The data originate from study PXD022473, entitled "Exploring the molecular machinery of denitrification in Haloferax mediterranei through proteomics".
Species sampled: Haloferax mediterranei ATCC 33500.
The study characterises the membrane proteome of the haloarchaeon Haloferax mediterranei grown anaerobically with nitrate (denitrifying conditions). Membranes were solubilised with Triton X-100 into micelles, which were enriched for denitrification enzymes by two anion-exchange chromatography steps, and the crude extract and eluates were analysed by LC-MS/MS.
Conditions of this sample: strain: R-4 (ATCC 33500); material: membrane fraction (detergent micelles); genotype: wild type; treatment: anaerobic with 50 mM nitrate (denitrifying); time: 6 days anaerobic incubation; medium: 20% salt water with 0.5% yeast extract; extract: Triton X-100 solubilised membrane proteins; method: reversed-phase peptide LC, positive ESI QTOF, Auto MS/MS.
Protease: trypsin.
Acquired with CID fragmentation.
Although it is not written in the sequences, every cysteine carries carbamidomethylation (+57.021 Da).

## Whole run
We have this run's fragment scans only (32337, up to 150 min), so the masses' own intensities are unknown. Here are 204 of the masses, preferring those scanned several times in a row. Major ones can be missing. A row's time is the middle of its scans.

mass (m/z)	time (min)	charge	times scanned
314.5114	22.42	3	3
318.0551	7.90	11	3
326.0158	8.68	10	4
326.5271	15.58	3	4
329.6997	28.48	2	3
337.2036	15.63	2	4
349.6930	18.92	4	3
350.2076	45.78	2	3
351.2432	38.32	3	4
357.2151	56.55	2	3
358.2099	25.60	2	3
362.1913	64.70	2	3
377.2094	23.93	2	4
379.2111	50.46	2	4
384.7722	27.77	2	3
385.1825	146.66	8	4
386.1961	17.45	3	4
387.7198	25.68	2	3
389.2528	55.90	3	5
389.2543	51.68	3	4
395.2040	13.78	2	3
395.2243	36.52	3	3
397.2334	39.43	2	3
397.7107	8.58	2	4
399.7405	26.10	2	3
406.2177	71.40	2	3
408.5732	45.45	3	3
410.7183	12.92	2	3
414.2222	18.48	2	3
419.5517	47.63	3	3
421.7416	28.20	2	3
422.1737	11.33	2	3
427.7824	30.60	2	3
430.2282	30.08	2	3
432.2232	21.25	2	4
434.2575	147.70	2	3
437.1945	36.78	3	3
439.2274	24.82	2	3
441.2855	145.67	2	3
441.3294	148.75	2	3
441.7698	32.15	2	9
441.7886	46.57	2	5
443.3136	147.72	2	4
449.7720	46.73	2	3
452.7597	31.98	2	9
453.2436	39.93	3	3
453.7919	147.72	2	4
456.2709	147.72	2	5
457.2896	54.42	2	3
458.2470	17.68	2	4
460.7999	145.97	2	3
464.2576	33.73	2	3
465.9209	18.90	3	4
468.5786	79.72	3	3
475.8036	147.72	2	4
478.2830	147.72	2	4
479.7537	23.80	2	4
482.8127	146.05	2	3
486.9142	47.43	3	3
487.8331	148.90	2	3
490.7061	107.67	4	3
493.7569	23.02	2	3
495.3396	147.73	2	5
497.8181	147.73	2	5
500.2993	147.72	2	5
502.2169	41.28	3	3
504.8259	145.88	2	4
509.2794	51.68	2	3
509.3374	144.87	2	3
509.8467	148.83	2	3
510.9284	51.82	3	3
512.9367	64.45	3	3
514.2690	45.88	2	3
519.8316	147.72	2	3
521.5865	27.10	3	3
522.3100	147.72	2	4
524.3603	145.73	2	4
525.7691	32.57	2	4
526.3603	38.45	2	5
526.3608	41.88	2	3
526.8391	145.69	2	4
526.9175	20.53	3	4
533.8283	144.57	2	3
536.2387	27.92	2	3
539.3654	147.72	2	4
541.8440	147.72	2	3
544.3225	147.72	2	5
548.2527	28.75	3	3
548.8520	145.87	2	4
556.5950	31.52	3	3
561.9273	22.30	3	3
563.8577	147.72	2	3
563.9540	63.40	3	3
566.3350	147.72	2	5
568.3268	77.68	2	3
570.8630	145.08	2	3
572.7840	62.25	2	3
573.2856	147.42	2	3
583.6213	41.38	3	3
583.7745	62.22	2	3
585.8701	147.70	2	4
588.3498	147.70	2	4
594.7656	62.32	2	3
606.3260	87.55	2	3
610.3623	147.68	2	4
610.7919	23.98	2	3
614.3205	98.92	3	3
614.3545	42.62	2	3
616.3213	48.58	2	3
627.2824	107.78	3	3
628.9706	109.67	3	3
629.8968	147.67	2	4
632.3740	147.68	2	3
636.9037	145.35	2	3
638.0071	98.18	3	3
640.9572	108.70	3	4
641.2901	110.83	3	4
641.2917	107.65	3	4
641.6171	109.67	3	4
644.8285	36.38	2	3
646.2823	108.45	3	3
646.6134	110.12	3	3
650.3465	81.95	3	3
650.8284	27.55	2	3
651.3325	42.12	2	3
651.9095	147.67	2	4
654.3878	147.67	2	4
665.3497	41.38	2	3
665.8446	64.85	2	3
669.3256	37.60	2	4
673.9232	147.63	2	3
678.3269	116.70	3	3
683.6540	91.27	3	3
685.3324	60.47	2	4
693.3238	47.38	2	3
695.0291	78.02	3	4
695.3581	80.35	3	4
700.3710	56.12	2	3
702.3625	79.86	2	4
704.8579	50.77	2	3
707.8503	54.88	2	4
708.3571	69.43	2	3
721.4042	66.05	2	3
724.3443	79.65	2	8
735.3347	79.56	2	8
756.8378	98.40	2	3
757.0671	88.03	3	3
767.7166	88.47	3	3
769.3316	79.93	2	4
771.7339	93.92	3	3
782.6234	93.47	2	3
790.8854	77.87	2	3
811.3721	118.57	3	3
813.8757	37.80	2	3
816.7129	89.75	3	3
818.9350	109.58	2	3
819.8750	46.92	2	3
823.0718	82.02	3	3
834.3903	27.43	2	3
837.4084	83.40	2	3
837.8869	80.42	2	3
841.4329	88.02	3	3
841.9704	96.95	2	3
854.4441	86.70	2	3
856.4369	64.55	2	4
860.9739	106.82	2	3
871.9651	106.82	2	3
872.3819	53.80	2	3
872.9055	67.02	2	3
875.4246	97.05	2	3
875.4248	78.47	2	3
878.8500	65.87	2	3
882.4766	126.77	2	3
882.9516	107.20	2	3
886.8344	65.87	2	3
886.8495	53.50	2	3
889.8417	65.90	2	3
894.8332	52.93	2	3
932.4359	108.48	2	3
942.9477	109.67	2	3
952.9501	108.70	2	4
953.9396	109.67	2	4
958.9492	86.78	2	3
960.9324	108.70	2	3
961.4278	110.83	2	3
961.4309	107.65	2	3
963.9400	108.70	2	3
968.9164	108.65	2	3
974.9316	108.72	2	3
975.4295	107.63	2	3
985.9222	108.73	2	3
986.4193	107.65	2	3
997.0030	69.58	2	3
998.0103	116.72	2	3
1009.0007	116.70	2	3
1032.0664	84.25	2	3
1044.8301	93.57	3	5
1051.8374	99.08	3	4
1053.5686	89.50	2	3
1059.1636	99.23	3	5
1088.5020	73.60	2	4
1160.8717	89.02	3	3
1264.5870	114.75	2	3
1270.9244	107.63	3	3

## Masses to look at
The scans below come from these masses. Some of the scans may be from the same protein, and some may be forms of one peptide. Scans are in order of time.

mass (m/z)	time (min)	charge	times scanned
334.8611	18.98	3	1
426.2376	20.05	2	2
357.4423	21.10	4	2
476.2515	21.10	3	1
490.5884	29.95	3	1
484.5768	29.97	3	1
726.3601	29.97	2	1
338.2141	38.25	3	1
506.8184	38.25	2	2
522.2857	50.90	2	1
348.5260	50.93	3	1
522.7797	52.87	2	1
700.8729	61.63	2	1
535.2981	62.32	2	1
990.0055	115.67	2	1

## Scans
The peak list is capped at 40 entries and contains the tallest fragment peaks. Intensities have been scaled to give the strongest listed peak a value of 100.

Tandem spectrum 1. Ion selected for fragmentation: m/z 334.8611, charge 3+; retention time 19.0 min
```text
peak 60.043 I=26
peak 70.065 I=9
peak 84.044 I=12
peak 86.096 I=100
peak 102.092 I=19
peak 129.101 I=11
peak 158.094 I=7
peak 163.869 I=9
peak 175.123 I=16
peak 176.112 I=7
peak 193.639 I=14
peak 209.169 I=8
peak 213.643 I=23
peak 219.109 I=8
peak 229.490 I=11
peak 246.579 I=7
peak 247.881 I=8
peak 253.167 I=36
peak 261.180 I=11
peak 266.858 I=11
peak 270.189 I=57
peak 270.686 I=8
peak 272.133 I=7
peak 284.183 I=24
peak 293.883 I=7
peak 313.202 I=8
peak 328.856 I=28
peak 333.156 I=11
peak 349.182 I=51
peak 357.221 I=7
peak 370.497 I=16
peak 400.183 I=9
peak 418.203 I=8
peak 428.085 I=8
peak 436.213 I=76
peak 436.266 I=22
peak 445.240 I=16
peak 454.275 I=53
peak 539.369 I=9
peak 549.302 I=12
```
Assigned peaks: y3 +SSR (349.182), y4 +S (436.213), y5 +L (549.302), y8++ +RPS (445.240), b2 +IR (270.189), b4 +PS (454.275), b5++ +L (284.183), y1-NH3 (158.094), y4-H2O (418.203), b2-NH3 (253.167), b3-H2O++ (175.123), b4-H2O (436.266), parent-H2O+++ (328.856), immonium P (70.065), immonium L/I (86.096)
Possible identities:
1. IRPSLSSSR (99%)

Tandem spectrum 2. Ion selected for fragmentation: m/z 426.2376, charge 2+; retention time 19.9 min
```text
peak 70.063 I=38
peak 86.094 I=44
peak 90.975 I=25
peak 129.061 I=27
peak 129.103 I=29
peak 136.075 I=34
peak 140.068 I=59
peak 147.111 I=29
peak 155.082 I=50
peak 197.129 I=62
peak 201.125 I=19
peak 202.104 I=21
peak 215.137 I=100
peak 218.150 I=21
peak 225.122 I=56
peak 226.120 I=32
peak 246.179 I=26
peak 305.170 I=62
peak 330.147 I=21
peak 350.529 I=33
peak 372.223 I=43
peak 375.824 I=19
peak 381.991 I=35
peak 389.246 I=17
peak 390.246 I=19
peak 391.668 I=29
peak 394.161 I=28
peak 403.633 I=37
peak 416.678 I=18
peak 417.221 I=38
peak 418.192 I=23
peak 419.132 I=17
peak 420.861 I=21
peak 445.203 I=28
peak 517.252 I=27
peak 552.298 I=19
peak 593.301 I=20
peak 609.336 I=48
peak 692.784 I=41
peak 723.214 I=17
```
Assigned peaks: y1 +K (147.111), y2 +A (218.150), y3 +K[+43.0058] (389.246), y5 +GY (609.336), y5++ (305.170), y1-H2O (129.103), y2-NH3 (201.125), y3-NH3 (372.223), b2-H2O (225.122), b4-H2O (445.203), a2 (215.137), immonium L/I (86.094), immonium Y (136.075)
Possible identities:
1. ELGYK[+43.0058]AK (90%)

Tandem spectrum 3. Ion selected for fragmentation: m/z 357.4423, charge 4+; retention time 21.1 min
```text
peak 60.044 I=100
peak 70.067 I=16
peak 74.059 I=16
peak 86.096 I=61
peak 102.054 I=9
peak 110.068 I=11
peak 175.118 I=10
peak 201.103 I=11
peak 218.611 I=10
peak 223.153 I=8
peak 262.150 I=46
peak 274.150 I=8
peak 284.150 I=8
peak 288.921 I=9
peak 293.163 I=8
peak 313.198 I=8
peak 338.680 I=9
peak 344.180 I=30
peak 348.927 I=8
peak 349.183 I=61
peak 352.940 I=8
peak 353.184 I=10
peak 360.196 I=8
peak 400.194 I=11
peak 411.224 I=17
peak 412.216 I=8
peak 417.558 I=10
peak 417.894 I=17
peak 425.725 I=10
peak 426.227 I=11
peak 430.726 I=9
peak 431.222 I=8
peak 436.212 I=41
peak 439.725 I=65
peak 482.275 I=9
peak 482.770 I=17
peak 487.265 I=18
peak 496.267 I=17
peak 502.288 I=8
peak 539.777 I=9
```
Against scan 1, the neutral mass is about 424.18 Da heavier. Shared peaks include scan 1's y3 and y4. Shifted by that mass, divided by the ion's charge: scan 1's b5++ to 496.267 (b9++ here).
Assigned peaks: y1 +R (175.118), y2 +S (262.150), y3 +S (349.183), y4 +S (436.212), y4++ (218.611), b8++ (439.725), b9++ +L (496.267), b10++ +S (539.777), b10+++ (360.196), b6-H2O++ (338.680), b9-H2O++ (487.265), parent-H2O++++ (352.940), parent-NH3++++ (353.184), immonium S (60.044), immonium P (70.067), immonium T (74.059), immonium L/I (86.096), immonium E (102.054)
Possible identities:
1. GTEHIRPSLSSSR (90%)

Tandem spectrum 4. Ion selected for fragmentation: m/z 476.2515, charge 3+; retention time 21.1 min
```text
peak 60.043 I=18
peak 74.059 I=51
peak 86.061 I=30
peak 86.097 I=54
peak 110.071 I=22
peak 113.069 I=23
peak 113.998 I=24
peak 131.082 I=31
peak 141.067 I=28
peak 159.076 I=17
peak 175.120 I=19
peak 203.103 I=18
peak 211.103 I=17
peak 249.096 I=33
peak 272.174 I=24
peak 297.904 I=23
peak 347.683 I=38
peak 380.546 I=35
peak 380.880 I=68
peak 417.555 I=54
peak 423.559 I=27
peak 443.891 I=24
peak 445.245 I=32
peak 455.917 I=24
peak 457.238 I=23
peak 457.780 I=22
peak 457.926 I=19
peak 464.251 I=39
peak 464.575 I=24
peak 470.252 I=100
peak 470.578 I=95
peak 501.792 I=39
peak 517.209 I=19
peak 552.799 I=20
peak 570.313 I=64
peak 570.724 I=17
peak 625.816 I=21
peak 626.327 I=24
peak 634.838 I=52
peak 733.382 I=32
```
Assigned peaks: y1 +R (175.120), y7 (733.382), y8++ +R (445.245), y9++ +I (501.792), y10++ +H (570.313), y10+++ (380.546), y11++ +E (634.838), y11+++ (423.559), b2 +GT (159.076), b6++ (347.683), y11-NH3++ (626.327), b2-H2O (141.067), a2 (131.082), parent-H2O+++ (470.252), parent-NH3+++ (470.578), immonium T (74.059), immonium L/I (86.097), immonium H (110.071)
Possible identities:
1. GTEHIRPSLSSSR (99%)

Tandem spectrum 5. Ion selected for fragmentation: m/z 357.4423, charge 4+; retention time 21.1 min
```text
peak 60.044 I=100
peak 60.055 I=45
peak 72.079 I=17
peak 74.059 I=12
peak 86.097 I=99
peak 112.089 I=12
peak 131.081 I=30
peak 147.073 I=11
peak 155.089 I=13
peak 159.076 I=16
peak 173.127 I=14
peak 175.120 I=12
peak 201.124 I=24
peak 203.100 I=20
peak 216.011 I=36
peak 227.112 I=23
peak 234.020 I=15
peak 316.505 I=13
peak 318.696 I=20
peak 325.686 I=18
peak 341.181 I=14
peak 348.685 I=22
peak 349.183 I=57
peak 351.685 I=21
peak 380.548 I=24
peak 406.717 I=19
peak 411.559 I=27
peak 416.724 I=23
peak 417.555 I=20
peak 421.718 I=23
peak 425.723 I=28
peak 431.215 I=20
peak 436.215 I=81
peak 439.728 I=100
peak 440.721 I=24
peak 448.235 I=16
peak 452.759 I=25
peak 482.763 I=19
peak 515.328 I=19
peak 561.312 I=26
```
The same precursor as scan 3 and at about the same time. The peaks in common include that scan's b8++, y1, y3 and y4.
Assigned peaks: y1 +R (175.120), y3 +SS (349.183), y4 +S (436.215), y10+++ (380.548), b2 +GT (159.076), b8++ (439.728), y10-H2O++ (561.312), b8-NH3++ (431.215), a2 (131.081), int(SL-CO) (173.127), int(SL) (201.124), immonium S (60.044), immonium L/I (86.097)
Possible identities:
1. GTEHIRPSLSSSR (99%)

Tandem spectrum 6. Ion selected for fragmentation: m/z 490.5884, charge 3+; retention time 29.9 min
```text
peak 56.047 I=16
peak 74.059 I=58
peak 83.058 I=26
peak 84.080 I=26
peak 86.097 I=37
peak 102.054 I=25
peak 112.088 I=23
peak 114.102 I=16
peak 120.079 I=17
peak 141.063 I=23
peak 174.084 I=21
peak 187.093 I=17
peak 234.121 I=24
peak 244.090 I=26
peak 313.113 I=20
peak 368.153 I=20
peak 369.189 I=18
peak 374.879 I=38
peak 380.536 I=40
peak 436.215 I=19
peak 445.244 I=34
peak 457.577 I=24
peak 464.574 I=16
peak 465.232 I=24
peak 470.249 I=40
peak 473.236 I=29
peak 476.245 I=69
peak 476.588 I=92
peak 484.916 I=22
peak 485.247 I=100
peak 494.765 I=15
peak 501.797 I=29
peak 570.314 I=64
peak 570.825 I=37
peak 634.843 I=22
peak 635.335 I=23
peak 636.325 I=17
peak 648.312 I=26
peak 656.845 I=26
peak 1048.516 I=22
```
Assigned peaks: y4 (436.215), y6 +SL (636.325), y8++ +RP (445.244), y9++ +I (501.797), y10++ +H (570.314), y11++ +E (634.843), b6++ (369.189), b12++ (648.312), b3-H2O (313.113), parent-NH3+++ (484.916), int(TEH) (368.153), immonium T (74.059), immonium L/I (86.097), immonium E (102.054), immonium R-NH3 (112.088)
Possible identities:
1. [+43.0058]-GTEHIRPSLSSSR (50%)
2. something unlisted (50%)

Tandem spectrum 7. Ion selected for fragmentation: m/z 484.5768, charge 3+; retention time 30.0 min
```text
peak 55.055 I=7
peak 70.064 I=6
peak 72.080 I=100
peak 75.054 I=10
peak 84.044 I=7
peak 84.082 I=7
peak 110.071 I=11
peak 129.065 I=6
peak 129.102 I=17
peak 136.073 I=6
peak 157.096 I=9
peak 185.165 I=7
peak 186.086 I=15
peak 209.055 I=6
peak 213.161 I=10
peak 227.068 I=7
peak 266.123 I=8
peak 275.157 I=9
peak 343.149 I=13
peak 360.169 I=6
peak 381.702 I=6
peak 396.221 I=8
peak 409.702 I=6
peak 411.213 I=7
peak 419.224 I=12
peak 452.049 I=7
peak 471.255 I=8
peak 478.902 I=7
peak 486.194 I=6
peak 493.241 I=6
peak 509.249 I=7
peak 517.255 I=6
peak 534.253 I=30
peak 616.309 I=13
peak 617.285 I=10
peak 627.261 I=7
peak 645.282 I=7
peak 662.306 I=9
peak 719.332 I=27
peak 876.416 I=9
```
Assigned peaks: y4 (419.224), y5 +D (534.253), y6 +Q (662.306), y7 +G (719.332), y7++ (360.169), y8++ +V (409.702), b2 +VL (213.161), y1-H2O (129.102), y6-NH3 (645.282), b4-H2O (396.221), b6-H2O (616.309), b6-NH3 (617.285), a2 (185.165), parent-NH3+++ (478.902), int(GV) (157.096), int(GQ) (186.086), immonium V (72.080), immonium Q-NH3 (84.044), immonium K-NH3 (84.082), immonium Y (136.073)
Possible identities:
1. VLNSYGVGQDGSQK (90%)

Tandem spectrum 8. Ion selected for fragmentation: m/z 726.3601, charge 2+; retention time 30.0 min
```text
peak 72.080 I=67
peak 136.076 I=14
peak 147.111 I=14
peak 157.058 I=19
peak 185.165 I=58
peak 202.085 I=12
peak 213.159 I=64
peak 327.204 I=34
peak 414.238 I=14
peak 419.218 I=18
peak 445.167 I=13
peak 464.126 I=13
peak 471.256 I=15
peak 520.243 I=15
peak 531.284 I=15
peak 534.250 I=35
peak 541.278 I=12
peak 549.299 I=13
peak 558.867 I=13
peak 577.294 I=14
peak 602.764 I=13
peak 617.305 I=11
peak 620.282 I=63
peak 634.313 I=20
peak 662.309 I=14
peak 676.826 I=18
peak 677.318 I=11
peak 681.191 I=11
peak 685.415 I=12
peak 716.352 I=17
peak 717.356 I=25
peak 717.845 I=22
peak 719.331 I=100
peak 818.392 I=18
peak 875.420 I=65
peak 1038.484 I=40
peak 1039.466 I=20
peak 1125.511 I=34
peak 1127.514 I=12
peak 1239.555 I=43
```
The same neutral mass as scan 7, in a different charge state and at about the same time. Shared peaks include scan 7's b2, y4, y5, y6 and y7.
Assigned peaks: y1 +K (147.111), y4 +GSQ (419.218), y5 +D (534.250), y6 +Q (662.309), y7 +G (719.331), y8 +V (818.392), y9 +G (875.420), y10 +Y (1038.484), y11 +S (1125.511), y12 +N (1239.555), y12++ (620.282), y13++ +L (676.826), b2 +VL (213.159), b3 +N (327.204), b4 +S (414.238), b5 +Y (577.294), b6 +G (634.313), b7-NH3 (716.352), a2 (185.165), a5 (549.299), parent-H2O++ (717.356), parent-NH3++ (717.845), immonium V (72.080), immonium Y (136.076)
Possible identities:
1. VLNSYGVGQDGSQK (99%)

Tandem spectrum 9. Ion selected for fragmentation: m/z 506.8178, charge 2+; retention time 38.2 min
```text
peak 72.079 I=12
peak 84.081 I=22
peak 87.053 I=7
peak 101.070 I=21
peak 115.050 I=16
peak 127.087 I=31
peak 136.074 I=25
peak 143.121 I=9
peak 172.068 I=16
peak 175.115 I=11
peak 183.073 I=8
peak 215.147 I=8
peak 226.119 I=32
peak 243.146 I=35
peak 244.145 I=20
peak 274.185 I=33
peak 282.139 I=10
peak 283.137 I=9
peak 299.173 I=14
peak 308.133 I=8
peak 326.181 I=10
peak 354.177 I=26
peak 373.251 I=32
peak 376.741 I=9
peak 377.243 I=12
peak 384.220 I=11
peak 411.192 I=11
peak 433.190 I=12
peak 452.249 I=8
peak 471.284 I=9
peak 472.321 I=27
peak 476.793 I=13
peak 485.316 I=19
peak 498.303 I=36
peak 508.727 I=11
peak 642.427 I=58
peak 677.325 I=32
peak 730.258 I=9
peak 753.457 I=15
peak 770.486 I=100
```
Assigned peaks: y1 +R (175.115), y2 +V (274.185), y3 +V (373.251), y4 +V (472.321), y6 +GI (642.427), y7 +Q (770.486), b2 +AK[+43.0058] (243.146), y7-NH3 (753.457), b2-NH3 (226.119), b3-NH3 (354.177), b4-NH3 (411.192), a2 (215.147), parent-NH3++ (498.303), int(QGI) (299.173), immonium V (72.079), immonium Q (101.070)
Possible identities:
1. AK[+43.0058]QGIVVVR (45%)
2. [+43.0058]-AKQGIVVVR (40%)
Localization is not certain.

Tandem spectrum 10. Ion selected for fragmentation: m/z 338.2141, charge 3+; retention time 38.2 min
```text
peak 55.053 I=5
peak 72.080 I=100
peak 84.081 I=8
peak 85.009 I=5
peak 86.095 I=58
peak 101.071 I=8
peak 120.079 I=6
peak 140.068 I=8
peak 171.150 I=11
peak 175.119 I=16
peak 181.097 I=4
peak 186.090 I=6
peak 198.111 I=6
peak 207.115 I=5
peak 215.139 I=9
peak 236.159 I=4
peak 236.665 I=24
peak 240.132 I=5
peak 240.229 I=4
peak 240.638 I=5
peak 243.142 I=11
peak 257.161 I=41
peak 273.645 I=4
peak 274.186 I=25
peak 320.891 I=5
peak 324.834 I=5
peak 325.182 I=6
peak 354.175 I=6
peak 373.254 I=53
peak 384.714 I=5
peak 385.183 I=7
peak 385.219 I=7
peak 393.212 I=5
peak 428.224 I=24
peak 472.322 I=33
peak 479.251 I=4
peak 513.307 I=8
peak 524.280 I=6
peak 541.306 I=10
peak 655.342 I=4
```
Assigned peaks: y1 +R (175.119), y2 +V (274.186), y3 +V (373.254), y4 +V (472.322), y4++ (236.665), b2 +AK[+43.0058] (243.142), b4 +QG (428.224), b5 +I (541.306), y2-NH3 (257.161), b3-NH3 (354.175), b5-NH3 (524.280), immonium V (72.080), immonium L/I (86.095), immonium Q (101.071)
Possible identities:
1. AK[+43.0058]QGIVVVR (50%)
2. [+43.0058]-AKQGIVVVR (40%)
Localization is not certain.

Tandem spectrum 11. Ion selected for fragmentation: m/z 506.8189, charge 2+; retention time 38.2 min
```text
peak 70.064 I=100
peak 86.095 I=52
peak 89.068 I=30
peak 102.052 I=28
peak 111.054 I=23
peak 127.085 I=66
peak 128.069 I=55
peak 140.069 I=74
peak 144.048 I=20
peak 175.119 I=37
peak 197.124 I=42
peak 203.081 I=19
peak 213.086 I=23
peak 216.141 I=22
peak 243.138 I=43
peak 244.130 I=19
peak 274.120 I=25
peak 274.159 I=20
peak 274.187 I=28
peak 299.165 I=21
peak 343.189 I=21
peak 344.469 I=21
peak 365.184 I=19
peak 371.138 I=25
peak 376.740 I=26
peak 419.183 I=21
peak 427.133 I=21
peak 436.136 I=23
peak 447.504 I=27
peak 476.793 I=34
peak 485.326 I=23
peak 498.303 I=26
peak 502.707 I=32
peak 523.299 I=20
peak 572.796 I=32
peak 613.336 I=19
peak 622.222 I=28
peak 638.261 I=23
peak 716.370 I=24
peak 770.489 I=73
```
Assigned peaks: y1 +R (175.119), y2 +V (274.187), y7 (770.489), b5-H2O (523.299), parent-NH3++ (498.303), immonium L/I (86.095)
Possible identities:
1. AK[+43.0058]QGIVVVR (15%)
2. [+43.0058]-AKQGIVVVR (10%)
3. something unlisted (75%)
Localization is not certain.

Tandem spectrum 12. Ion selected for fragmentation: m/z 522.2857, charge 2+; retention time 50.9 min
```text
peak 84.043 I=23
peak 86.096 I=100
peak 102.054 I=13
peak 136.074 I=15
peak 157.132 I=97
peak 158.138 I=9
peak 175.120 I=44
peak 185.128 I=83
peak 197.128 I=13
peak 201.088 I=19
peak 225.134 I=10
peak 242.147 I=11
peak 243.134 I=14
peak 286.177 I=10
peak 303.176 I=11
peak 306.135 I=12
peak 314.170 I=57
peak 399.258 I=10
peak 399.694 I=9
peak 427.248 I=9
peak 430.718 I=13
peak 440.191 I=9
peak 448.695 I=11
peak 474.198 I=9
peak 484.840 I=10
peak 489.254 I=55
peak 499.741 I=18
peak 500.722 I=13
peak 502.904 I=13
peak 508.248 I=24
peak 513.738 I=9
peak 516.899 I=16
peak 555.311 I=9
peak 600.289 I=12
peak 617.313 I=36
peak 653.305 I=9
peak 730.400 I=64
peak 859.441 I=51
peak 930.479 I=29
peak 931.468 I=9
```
Assigned peaks: y1 +R (175.120), y2 +Q (303.176), y3 +W (489.254), y4 +Q (617.313), y5 +L (730.400), y6 +E (859.441), y7 +A (930.479), b2 +LA (185.128), b3 +E (314.170), b4 +L (427.248), b5 +Q (555.311), y4-NH3 (600.289), a2 (157.132), a3 (286.177), a4 (399.258), int(AE) (201.088), int(LQ) (242.147), int(EL) (243.134), immonium E-H2O (84.043), immonium L/I (86.096), immonium E (102.054)
Possible identities:
1. LAELQWQR (99%)

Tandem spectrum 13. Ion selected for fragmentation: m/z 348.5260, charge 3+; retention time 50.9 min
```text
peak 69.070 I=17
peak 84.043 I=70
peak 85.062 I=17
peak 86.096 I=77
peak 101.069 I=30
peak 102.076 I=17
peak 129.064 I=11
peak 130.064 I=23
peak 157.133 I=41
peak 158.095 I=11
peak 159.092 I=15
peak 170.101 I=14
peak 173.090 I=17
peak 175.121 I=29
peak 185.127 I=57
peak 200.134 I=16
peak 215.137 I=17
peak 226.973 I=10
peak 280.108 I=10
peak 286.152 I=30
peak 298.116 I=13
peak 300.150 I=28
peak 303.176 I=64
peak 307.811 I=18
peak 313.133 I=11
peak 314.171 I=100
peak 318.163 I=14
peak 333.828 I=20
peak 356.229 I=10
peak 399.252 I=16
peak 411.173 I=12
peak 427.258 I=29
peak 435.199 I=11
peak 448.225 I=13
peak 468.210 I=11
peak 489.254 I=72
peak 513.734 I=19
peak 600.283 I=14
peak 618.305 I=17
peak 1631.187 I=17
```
Same neutral mass as scan 12, at another charge and at about the same time. Shared peaks include that scan's b2, b3, b4, y1, y2 and y3.
Assigned peaks: y1 +R (175.121), y2 +Q (303.176), y3 +W (489.254), b2 +LA (185.127), b3 +E (314.171), b4 +L (427.258), y1-NH3 (158.095), y2-NH3 (286.152), y4-NH3 (600.283), a2 (157.133), immonium E-H2O (84.043), immonium L/I (86.096), immonium Q (101.069), immonium W (159.092)
Possible identities:
1. LAELQWQR (99%)

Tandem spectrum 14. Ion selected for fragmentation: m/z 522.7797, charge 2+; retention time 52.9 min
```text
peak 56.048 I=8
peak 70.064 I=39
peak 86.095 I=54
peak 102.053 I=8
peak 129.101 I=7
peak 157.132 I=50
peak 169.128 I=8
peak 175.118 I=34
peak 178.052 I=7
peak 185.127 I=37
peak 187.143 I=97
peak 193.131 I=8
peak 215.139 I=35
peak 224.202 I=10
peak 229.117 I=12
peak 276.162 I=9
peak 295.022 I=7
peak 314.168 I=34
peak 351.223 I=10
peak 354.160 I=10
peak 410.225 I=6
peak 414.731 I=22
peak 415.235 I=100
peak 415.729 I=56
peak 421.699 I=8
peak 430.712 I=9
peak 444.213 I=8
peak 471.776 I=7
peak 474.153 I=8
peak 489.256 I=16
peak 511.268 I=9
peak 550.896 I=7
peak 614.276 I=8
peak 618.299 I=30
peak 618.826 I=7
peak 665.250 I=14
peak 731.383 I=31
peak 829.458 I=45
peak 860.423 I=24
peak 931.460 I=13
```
Relative to scan 12, the neutral mass is about 0.99 Da heavier. The peaks in common include that scan's b2, b3, y1 and y3. Moved by the same mass: scan 12's y4 to 618.299, y5 to 731.383, y6 to 860.423, y7 to 931.460.
Assigned peaks: y1 +R (175.118), y3 +WQ (489.256), y4 +Q[+0.9840] (618.299), y5 +L (731.383), y6 +E (860.423), y6++ (430.712), y7 +A (931.460), b2 +LA (185.127), b3 +E (314.168), a2 (157.132), immonium L/I (86.095), immonium E (102.053)
Possible identities:
1. LAELQ[+0.9840]WQR (98%)

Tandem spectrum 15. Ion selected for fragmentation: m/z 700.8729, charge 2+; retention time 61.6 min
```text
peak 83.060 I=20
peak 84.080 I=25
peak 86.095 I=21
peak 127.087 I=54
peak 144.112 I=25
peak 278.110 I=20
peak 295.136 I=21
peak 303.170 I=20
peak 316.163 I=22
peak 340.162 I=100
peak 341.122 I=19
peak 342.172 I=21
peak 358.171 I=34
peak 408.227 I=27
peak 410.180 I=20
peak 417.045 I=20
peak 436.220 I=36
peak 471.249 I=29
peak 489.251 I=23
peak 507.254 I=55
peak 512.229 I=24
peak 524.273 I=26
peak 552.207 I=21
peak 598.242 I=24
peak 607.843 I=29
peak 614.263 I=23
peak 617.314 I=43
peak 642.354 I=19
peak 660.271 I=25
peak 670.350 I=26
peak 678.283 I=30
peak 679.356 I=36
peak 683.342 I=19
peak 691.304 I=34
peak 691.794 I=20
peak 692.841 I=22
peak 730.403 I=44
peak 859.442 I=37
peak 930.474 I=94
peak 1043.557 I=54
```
Against scan 12, this peptide measures about 357.17 Da heavier. Recurring here: that scan's y3, y4, y5, y6 and y7.
Assigned peaks: y3 +WQR (489.251), y4 +Q (617.314), y5 +L (730.403), y6 +E (859.442), y7 +A (930.474), y8 +L (1043.557), y9++ +K[+43.0058] (607.843), b3 +EGK[+43.0058] (358.171), b4 +L (471.249), b3-H2O (340.162), b5-H2O (524.273), immonium L/I (86.095)
Possible identities:
1. EGK[+43.0058]LAELQWQR (85%)
2. something unlisted (15%)

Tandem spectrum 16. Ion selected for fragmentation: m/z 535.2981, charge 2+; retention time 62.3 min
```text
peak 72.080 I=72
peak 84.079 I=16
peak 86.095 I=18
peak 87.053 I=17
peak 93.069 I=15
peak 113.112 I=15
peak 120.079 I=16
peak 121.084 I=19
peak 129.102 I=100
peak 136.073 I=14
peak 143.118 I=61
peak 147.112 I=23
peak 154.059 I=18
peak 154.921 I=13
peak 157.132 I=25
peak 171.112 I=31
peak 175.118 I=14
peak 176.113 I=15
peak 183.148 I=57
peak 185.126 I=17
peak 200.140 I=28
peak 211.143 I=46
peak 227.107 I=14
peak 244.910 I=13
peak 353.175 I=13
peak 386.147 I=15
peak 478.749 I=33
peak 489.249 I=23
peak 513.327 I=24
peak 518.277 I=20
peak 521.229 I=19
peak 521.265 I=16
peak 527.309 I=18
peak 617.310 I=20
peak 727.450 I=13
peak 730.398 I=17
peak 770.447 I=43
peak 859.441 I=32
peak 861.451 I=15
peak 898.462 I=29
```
Relative to scan 12, the neutral mass is about 26.02 Da heavier. Shared peaks include scan 12's y1, y3, y4, y5 and y6.
Assigned peaks: y1 +R (175.118), y3 +WQ (489.249), y4 +Q (617.310), y5 +L (730.398), y6 +E (859.441), b2 +[+26.0157]-LA (211.143), a2 (183.148), immonium L/I (86.095)
Possible identities:
1. [+26.0157]-LAELQWQR (75%)
2. something unlisted (25%)

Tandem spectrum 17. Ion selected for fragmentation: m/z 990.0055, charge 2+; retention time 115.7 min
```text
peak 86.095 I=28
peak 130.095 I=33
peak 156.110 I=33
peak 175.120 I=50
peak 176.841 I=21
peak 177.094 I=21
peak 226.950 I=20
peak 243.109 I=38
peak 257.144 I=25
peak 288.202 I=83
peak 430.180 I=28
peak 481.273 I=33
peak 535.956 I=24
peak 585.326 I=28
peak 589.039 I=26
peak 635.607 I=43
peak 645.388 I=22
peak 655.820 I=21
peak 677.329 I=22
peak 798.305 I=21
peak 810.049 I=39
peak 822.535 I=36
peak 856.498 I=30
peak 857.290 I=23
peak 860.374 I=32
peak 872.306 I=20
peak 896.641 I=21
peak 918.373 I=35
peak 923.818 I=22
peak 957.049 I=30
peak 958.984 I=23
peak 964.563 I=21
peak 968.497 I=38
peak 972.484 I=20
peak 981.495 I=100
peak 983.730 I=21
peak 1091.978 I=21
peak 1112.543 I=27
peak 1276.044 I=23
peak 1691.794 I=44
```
Assigned peaks: none
Possible identities: no reliable match

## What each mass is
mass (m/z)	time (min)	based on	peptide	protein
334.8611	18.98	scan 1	IRPSLSSSR	rpl15A
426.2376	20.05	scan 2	ELGYK[+43.0058]AK	rpl15A
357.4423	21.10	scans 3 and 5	GTEHIRPSLSSSR	rpl15A
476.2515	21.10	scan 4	GTEHIRPSLSSSR	rpl15A
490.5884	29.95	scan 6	[+43.0058]-GTEHIRPSLSSSR (only a guess)	rpl15A, if the peptide is right
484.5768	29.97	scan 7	VLNSYGVGQDGSQK	rpl15A
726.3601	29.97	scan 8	VLNSYGVGQDGSQK	rpl15A
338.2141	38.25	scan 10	AK[+43.0058]QGIVVVR (site uncertain)	rpl15A
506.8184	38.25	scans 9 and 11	AK[+43.0058]QGIVVVR (site uncertain)	rpl15A
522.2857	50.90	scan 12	LAELQWQR	rpl15A
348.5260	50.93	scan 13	LAELQWQR	rpl15A
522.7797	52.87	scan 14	LAELQ[+0.9840]WQR	rpl15A
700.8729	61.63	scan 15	EGK[+43.0058]LAELQWQR	rpl15A
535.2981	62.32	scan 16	[+26.0157]-LAELQWQR (uncertain)	rpl15A, if the peptide is right
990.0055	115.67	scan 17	unknown	-

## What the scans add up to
- Scans 1, 2, 3, 4, 5, 7, 8, 9, 10, 12, 13, 14 and 15: 7 peptides of Large ribosomal subunit protein eL15 (rpl15A, I3R1Z8). These scans cover residues 18-28, 52-65, 115-128 and 180-192 of its 196 residues. Scans 6, 11 and 16 may belong here too.